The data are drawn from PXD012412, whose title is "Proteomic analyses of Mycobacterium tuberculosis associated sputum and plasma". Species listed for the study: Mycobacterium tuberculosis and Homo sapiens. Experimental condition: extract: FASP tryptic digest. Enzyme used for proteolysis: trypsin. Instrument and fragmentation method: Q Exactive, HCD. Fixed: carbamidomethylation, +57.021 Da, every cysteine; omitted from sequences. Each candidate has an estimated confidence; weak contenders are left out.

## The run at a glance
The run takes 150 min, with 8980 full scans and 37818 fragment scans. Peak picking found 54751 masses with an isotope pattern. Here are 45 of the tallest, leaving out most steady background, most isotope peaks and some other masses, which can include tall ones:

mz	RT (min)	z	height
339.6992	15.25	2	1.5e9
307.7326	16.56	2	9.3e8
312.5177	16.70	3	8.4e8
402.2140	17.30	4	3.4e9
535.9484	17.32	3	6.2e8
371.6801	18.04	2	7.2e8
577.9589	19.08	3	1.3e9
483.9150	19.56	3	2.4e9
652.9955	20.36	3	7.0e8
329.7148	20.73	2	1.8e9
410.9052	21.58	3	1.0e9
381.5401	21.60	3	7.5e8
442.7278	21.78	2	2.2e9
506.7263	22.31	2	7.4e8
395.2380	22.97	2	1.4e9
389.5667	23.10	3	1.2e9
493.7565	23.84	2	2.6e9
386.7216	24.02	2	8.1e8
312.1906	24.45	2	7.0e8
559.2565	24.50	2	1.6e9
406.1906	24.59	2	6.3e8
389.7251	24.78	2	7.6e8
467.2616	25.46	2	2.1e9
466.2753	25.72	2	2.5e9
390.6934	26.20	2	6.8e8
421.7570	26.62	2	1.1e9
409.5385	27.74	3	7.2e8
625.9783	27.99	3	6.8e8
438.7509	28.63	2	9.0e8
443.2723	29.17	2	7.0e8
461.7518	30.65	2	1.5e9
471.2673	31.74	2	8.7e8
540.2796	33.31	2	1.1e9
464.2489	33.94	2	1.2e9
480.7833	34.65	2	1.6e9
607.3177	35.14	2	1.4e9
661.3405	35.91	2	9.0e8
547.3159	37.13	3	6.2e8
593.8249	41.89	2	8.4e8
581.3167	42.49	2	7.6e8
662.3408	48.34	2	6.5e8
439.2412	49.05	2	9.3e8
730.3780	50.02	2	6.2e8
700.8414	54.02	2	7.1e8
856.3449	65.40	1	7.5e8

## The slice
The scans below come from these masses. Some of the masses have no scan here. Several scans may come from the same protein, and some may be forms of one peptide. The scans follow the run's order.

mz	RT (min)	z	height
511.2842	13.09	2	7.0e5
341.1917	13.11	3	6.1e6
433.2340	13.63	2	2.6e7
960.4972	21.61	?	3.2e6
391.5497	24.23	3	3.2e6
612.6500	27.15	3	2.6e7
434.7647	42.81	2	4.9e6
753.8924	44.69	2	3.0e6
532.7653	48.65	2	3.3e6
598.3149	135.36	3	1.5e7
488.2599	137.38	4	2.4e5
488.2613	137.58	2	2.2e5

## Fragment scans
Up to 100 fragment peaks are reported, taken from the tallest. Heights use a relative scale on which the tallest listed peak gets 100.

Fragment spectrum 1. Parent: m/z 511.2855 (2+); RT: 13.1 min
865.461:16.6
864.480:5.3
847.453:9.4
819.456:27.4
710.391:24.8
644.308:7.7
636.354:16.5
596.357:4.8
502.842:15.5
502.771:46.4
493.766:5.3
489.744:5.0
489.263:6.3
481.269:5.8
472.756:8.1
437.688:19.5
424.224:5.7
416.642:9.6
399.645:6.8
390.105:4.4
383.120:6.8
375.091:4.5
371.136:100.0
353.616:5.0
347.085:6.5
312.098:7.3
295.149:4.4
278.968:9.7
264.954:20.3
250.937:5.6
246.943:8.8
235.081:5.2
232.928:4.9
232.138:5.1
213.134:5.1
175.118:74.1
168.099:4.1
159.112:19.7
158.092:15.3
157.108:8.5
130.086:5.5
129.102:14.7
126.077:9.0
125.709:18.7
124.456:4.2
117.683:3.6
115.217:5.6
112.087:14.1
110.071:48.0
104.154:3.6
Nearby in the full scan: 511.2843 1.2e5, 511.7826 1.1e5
Peptide call: RTQPLNHR
Certainty: 0.98
Source protein: Carbonic anhydrase 6 (CA6, P23280)
Peak assignments:
110.071,immonium H
112.087,immonium R-NH3
157.108,y1-H2O
158.092,y1-NH3
175.118,y1
295.149,y2-NH3
424.224,b7++
502.771,prec-NH3++
596.357,b5
636.354,y5
710.391,b6
819.456,a7
847.453,b7
865.461,y7

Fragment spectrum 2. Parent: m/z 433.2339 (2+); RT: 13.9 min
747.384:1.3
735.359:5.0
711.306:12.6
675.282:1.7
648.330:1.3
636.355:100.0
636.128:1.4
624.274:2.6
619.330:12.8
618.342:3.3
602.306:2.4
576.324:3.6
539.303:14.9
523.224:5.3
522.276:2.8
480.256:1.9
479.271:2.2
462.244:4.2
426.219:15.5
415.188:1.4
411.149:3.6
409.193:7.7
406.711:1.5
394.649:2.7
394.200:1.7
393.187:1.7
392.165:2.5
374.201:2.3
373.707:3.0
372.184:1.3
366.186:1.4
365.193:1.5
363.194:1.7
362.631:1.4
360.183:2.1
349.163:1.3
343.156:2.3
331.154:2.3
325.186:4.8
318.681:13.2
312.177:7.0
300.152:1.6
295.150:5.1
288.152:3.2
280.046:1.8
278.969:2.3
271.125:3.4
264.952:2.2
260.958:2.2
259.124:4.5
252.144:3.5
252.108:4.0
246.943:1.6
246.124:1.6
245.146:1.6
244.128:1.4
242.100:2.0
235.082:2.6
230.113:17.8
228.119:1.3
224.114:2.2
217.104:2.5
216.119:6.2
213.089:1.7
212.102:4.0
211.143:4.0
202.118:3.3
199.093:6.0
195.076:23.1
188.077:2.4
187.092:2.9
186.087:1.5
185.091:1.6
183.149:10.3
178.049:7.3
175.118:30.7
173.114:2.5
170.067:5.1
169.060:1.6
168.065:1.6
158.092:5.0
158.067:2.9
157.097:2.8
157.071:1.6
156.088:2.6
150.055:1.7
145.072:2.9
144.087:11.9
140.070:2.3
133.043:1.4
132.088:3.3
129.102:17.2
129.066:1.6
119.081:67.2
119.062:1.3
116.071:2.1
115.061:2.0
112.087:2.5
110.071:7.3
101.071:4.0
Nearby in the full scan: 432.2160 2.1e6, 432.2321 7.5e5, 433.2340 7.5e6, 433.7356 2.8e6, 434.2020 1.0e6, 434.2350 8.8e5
Peptide call: TQPLNHR
Certainty: 0.99
Source protein: Carbonic anhydrase 6 (CA6, P23280)
Peak assignments:
101.071,immonium Q
110.071,immonium H
112.087,immonium R-NH3
158.092,y1-NH3
175.118,y1
183.149,int PL-CO
202.118,a2
211.143,int PL
212.102,b2-H2O
213.089,b2-NH3
224.114,int NH-CO
230.113,b2
252.108,int NH
295.150,y2-NH3
312.177,y2
318.681,y5++
325.186,int PLN
365.193,int LNH
374.201,y6-NH3++
409.193,y3-NH3
426.219,y3
462.244,int PLNH
522.276,y4-NH3
539.303,y4
619.330,y5-NH3
636.355,y5
747.384,y6-NH3
Probably co-isolated: GVSTCSTR (2+), giving b2 157.097, b3 244.128, y4 523.224, y5 624.274, y6 711.306

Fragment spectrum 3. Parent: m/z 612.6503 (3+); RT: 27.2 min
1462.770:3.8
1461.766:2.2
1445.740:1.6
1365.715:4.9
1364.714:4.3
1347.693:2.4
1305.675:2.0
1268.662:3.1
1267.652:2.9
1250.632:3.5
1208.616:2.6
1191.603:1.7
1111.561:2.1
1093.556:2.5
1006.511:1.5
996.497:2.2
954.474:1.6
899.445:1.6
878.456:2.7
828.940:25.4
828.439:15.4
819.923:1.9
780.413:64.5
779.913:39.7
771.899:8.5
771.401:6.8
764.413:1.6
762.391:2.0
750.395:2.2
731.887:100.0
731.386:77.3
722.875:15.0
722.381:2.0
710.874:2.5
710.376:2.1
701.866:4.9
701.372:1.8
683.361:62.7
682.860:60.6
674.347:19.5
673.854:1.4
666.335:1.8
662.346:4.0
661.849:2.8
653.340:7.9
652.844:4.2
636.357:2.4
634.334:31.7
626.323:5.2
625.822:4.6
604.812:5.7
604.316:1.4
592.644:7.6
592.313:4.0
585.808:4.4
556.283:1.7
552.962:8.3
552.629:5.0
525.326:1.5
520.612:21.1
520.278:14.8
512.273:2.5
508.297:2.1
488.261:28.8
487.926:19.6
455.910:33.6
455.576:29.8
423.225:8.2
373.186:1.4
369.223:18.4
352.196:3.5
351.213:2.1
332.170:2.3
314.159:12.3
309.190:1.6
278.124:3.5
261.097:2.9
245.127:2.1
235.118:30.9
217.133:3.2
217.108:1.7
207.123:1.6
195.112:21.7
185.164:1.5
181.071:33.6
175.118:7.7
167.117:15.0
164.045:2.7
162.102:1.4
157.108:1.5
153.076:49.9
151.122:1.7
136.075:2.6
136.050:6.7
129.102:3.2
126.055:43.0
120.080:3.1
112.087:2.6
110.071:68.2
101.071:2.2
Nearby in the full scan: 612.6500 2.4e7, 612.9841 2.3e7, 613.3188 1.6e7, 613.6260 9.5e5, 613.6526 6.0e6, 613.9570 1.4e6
Peptide call: [Carbamyl]-HPPPPPFQNQQRPPR
Certainty: 0.85
Source protein: Proline-rich protein 4 (PRR4, Q16378)
Peak assignments:
101.071,immonium Q
110.071,immonium H
112.087,immonium R-NH3
120.080,immonium F
153.076,a1
157.108,y1-H2O
167.117,int PP-CO
175.118,y1
181.071,b1
195.112,int PP
217.133,int PF-CO
245.127,int PF
278.124,b2
351.213,y3-H2O
352.196,y3-NH3
369.223,y3
373.186,int PFQ
487.926,y12+++
488.261,y12+++ iso1
508.297,y4-NH3
512.273,y8++
520.278,y13+++
520.612,y13+++ iso1
525.326,y4
552.629,y14+++
552.962,y14+++ iso1
585.808,y9++
625.822,y10-NH3++
626.323,y10-NH3++ iso1
634.334,y10++
636.357,y5-NH3
666.335,b6
674.347,y11-NH3++
682.860,y11++
683.361,y11++ iso1
722.875,y12-NH3++
731.386,y12++
731.887,y12++ iso1
764.413,y6-NH3
771.401,y13-NH3++
771.899,y13-NH3++ iso1
779.913,y13++
780.413,y13++ iso1
819.923,y14-NH3++
828.439,y14++
828.940,y14++ iso1
878.456,y7-NH3
1006.511,y8-NH3
1250.632,y10-NH3
1267.652,y10
1268.662,y10 iso1
1347.693,y11-NH3
1364.714,y11
1365.715,y11 iso1
1461.766,y12
1462.770,y12 iso1

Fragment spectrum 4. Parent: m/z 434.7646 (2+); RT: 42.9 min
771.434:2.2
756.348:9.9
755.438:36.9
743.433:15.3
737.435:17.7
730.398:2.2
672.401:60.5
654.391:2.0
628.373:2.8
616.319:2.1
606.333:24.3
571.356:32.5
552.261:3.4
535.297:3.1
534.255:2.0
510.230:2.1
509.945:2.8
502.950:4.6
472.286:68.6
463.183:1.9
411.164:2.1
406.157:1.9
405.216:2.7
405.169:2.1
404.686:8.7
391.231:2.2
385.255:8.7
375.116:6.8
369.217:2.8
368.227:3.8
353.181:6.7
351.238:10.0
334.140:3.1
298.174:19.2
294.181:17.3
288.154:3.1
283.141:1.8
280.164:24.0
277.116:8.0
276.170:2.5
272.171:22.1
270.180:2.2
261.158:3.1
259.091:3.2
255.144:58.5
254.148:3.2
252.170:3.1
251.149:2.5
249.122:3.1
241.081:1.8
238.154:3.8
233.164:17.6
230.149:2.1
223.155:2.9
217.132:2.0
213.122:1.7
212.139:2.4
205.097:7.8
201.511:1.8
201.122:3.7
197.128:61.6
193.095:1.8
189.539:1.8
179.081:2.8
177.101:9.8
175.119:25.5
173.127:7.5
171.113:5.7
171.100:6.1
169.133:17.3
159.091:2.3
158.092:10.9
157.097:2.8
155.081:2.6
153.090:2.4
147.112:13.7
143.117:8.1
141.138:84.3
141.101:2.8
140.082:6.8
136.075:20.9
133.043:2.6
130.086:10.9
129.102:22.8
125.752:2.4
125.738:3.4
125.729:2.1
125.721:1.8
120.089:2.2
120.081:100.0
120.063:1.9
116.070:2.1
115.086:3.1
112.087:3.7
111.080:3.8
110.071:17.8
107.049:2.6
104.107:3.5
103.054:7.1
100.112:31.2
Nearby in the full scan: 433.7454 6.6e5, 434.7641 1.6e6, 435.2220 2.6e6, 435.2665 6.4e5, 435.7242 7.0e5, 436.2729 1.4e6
Peptide call: LSPVISPR
Certainty: 0.85
Other possibilities: LSPVSIPR, 0.15
Source protein: Isoform 5 of 3',5'-cyclic-AMP phosphodiesterase 4D (PDE4D, Q08499-6) (or a close relative)
Peak assignments (top candidate):
112.087,immonium R-NH3
158.092,y1-NH3
173.127,a2
175.119,y1
201.122,b2
255.144,y2-NH3
270.180,a3
272.171,y2
280.164,b3-H2O
298.174,b3
369.217,y7-H2O++
472.286,y4
571.356,y5
737.435,y7-H2O
755.438,y7

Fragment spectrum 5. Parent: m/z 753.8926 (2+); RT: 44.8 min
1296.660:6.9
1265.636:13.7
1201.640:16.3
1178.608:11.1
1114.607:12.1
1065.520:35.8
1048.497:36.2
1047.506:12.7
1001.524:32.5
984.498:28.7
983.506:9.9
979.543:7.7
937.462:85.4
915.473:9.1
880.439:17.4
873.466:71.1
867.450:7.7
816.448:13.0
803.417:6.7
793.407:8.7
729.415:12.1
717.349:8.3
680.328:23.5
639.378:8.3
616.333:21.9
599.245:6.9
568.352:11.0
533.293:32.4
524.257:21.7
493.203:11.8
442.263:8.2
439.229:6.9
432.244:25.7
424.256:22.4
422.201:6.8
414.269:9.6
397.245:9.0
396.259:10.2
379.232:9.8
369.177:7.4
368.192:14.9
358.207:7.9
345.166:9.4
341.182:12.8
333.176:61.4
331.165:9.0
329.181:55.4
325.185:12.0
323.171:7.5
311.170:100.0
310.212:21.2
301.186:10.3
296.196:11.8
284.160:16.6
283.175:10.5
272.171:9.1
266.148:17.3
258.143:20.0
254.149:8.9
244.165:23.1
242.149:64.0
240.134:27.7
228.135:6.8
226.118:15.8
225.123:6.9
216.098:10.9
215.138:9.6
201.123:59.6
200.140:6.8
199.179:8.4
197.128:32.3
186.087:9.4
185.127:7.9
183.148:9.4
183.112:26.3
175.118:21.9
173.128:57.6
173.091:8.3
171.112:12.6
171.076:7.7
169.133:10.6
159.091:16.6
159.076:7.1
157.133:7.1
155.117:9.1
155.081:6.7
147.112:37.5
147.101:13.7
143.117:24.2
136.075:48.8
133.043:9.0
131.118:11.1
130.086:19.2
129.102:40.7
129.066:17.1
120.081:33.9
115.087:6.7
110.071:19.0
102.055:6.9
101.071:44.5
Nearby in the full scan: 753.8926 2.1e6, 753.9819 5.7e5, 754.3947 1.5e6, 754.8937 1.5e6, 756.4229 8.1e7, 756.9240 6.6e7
Peptide call: GALSLQGSIM[Oxidation]TVGEK
Certainty: 0.99
Source protein: Pulmonary surfactant-associated protein A1 (SFTPA1, Q8IWL2) (or a close relative)
Peak assignments:
101.071,a2
102.055,immonium E
129.066,b2
129.102,y1-H2O
130.086,y1-NH3
147.112,y1
242.149,b3
258.143,y2-H2O
301.186,a4
311.170,b4-H2O
329.181,b4
333.176,y3
414.269,a5
424.256,b5-H2O
432.244,y4
442.263,b5
524.257,y10-H2O++
533.293,y5
616.333,y6-CH4SO
680.328,y6
729.415,y7-CH4SO
793.407,y7
816.448,y8-CH4SO
873.466,y9-CH4SO
880.439,y8
937.462,y9
1001.524,y10-CH4SO
1047.506,y10-H2O
1048.497,y10-NH3
1065.520,y10
1114.607,y11-CH4SO
1178.608,y11
1201.640,y12-CH4SO
1265.636,y12

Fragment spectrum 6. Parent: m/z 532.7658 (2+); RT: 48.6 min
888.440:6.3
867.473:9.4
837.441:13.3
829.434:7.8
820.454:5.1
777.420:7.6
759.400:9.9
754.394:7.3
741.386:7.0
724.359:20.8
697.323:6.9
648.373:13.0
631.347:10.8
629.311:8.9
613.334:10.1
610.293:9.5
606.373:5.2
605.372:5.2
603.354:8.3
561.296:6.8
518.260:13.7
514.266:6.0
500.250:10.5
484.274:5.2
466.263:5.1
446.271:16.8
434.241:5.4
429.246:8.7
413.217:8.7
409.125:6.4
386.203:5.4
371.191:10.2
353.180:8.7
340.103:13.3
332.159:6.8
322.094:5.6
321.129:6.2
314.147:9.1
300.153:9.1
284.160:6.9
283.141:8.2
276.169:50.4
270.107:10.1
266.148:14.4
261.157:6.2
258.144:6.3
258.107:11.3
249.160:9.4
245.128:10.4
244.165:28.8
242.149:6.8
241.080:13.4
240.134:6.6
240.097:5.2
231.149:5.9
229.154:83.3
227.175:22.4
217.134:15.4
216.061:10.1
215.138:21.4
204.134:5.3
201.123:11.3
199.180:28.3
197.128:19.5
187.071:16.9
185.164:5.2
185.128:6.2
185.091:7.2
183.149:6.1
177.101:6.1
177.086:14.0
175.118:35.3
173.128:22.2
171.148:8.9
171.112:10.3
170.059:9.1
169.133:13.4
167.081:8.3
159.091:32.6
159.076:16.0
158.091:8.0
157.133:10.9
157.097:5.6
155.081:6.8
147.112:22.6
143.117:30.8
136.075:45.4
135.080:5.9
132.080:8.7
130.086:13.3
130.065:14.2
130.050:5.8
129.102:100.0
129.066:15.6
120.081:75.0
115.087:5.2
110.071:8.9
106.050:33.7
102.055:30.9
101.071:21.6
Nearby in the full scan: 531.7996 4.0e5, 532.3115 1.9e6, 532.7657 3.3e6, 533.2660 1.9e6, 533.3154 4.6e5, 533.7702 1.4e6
Peptide call: FPSVSLQEAS
Certainty: 0.90
Source protein: Proline-rich protein 4 (PRR4, Q16378)
Peak assignments:
101.071,immonium Q
102.055,immonium E
106.050,y1
120.081,immonium F
159.076,y2-H2O
177.086,y2
217.134,a2
245.128,b2
314.147,b3-H2O
332.159,b3
413.217,b4-H2O
500.250,b5-H2O
518.260,b5
613.334,b6-H2O
631.347,b6
741.386,b7-H2O
759.400,b7
888.440,b8

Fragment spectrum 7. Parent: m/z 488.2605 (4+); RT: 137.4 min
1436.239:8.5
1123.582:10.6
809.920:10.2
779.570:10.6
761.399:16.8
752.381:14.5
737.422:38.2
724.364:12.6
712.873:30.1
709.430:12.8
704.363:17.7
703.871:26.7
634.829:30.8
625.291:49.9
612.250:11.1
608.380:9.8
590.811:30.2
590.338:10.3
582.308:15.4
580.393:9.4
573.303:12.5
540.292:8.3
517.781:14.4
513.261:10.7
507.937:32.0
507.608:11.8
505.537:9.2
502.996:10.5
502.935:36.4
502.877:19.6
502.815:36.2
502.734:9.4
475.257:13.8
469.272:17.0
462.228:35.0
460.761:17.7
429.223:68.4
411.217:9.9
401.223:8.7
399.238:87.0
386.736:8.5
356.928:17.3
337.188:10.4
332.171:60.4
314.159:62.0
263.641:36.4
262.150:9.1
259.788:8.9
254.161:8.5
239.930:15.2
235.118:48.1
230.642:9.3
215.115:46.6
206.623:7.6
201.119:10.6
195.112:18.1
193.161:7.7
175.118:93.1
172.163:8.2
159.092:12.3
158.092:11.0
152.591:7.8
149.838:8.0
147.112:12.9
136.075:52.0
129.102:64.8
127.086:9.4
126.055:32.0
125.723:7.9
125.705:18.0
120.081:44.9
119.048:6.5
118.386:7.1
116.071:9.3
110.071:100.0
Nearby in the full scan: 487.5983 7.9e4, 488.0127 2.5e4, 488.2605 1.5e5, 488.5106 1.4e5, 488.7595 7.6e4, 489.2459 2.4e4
Peptide call: HPPPPPFQN[Deamidated]QQRPPRR
Certainty: 0.55
Other possibilities: HPPPPPFQ[Deamidated]NQQRPPRR, 0.10
Source protein: Proline-rich protein 4 (PRR4, Q16378), if the peptide is right
Peak assignments (top candidate):
110.071,immonium H
120.081,immonium F
158.092,y1-NH3
175.118,y1
195.112,int PP
215.115,b4++
235.118,b2
254.161,int RP
263.641,b5++
314.159,b3-H2O
332.171,b3
411.217,b4-H2O
429.223,b4
460.761,y7-NH3++
469.272,y7++
507.937,y12+++
540.292,y13+++
582.308,y9-NH3++
590.811,y9++
712.873,y11++
752.381,b7-H2O
761.399,y12++
809.920,y13++

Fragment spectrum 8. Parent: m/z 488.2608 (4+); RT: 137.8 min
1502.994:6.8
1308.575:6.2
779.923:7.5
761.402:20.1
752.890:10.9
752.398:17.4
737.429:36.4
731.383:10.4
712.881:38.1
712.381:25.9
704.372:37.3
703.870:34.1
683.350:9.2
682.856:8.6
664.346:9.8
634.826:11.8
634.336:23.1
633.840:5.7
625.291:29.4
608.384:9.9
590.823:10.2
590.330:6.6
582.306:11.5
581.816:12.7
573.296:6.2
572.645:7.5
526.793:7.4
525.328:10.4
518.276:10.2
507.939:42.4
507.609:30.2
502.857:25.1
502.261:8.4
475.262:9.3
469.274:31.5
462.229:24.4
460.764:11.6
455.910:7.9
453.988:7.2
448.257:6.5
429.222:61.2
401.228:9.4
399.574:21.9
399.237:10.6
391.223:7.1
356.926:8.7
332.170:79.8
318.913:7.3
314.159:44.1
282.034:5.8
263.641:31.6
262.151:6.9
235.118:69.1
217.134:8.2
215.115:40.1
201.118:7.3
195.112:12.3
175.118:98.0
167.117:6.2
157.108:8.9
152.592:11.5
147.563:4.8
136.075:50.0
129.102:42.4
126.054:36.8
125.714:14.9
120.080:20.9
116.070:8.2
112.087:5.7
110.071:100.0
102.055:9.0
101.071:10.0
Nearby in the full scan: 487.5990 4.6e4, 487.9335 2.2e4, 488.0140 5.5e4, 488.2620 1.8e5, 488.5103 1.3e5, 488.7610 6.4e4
Peptide call: HPPPPPFQN[Deamidated]QQRPPRR
Certainty: 0.95
Source protein: Proline-rich protein 4 (PRR4, Q16378)
Peak assignments:
101.071,immonium Q
110.071,immonium H
112.087,immonium R-NH3
120.080,immonium F
157.108,y1-H2O
167.117,int PP-CO
175.118,y1
195.112,int PP
215.115,b4++
235.118,b2
263.641,b5++
314.159,b3-H2O
332.170,b3
401.228,a4
429.222,b4
460.764,y7-NH3++
469.274,y7++
507.939,y12+++
518.276,y8-NH3++
525.328,y4
526.793,y8++
572.645,y14+++
582.306,y9-NH3++
590.823,y9++
664.346,y10++
704.372,y11-NH3++
712.881,y11++
752.398,b7-H2O
761.402,y12++

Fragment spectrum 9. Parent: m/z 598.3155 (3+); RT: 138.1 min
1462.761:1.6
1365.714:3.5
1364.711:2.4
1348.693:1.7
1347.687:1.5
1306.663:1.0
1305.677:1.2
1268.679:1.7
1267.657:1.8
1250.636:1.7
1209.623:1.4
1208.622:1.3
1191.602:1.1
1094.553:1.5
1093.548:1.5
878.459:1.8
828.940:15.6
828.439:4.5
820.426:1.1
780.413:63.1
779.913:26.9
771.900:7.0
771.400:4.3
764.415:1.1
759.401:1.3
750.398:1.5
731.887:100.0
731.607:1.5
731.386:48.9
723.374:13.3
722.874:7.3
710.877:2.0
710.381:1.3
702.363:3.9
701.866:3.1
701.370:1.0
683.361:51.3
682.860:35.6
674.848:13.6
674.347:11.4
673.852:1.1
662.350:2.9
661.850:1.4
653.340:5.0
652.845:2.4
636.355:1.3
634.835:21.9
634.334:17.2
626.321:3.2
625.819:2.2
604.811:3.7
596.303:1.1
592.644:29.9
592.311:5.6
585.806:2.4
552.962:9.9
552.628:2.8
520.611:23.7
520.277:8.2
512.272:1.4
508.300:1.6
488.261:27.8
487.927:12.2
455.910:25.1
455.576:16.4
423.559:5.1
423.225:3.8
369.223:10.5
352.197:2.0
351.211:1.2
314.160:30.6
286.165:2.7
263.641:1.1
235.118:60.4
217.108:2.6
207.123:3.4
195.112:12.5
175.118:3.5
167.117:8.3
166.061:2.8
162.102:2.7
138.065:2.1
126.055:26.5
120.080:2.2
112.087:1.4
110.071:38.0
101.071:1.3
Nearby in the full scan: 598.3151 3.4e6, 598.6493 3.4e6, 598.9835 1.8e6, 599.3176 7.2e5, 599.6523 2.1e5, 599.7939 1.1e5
Against scan 3, this peptide measures about 43.00 Da lighter. Recurring here: scan 3's y11, y11++, y12++, y12+++, y13++, y13+++, y14++ and y14+++. Moved by the same mass: that scan's b2 to 235.118.
Peptide call: HPPPPPFQNQQRPPR
Certainty: 0.99
Source protein: Proline-rich protein 4 (PRR4, Q16378)
Peak assignments:
101.071,immonium Q
110.071,immonium H
112.087,immonium R-NH3
120.080,immonium F
167.117,int PP-CO
175.118,y1
195.112,int PP
207.123,a2
217.108,b2-H2O
235.118,b2
263.641,b5++
314.160,b3-H2O
351.211,y3-H2O
352.197,y3-NH3
369.223,y3
487.927,y12+++
508.300,y4-NH3
512.272,y8++
520.277,y13+++
552.628,y14+++
585.806,y9++
592.311,prec-H2O+++
634.334,y10++
634.835,y10++ iso1
636.355,y5-NH3
674.347,y11-NH3++
674.848,y11-NH3++ iso1
682.860,y11++
683.361,y11++ iso1
722.874,y12-NH3++
731.386,y12++
764.415,y6-NH3
771.400,y13-NH3++
771.900,y13-NH3++ iso1
779.913,y13++
828.439,y14++
878.459,y7-NH3
1250.636,y10-NH3
1267.657,y10
1347.687,y11-NH3
1348.693,y11-NH3 iso1
1364.711,y11
1365.714,y11 iso1

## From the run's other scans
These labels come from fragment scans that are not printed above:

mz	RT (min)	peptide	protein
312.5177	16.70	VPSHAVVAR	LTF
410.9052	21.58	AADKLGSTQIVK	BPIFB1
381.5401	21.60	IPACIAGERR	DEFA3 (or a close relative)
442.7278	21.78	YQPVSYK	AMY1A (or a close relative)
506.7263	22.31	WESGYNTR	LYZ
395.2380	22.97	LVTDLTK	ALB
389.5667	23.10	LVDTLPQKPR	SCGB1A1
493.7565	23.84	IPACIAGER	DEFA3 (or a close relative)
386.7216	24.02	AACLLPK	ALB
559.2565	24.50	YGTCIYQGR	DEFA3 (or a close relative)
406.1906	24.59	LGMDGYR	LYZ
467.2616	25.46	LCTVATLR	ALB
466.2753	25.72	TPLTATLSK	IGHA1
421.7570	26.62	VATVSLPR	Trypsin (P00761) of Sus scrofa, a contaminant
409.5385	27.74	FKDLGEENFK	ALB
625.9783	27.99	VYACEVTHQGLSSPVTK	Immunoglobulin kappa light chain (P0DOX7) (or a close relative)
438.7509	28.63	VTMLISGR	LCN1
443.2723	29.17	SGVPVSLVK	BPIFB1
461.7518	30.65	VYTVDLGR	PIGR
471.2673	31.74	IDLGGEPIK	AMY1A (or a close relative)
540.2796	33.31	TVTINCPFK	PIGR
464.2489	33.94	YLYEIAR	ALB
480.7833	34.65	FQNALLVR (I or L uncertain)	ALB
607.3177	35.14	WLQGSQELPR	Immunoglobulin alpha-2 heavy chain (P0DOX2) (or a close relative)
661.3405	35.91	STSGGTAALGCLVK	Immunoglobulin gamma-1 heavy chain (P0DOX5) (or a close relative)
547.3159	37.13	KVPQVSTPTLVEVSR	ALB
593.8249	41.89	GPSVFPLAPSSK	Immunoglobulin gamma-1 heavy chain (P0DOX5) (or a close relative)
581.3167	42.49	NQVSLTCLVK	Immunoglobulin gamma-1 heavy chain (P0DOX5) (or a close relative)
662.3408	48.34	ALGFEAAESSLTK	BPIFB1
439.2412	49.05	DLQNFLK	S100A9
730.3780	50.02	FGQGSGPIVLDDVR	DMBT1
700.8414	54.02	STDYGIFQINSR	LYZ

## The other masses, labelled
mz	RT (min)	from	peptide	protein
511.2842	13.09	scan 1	RTQPLNHR	CA6
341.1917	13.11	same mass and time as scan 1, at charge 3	RTQPLNHR	CA6
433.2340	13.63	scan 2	TQPLNHR	CA6
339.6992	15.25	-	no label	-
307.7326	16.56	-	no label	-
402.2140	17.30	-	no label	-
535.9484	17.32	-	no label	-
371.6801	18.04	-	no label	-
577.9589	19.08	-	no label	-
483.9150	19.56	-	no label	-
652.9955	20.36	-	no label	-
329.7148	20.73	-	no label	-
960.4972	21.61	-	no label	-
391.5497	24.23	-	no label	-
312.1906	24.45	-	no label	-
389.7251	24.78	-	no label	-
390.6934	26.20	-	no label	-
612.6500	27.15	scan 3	[Carbamyl]-HPPPPPFQNQQRPPR	PRR4
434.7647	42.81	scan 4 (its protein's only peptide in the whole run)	LSPVISPR	PDE4D (or a close relative) (rests on one peptide)
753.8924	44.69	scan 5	GALSLQGSIM[Oxidation]TVGEK	SFTPA1 (or a close relative)
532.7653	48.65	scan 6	FPSVSLQEAS	PRR4
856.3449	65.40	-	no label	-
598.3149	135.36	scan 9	HPPPPPFQNQQRPPR	PRR4
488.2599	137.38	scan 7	HPPPPPFQN[Deamidated]QQRPPRR (uncertain)	PRR4, if the peptide is right
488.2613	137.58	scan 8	HPPPPPFQN[Deamidated]QQRPPRR	PRR4

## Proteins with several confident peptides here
- Scans 1 and 2: 2 peptides of Carbonic anhydrase 6 (CA6, P23280). These scans cover residues 265-272 of its 308 residues.
- Scans 3, 6, 8 and 9: 3 peptides of Proline-rich protein 4 (PRR4, Q16378). These scans cover residues 82-97 and 107-116 of its 134 residues. Scan 7 may belong here too.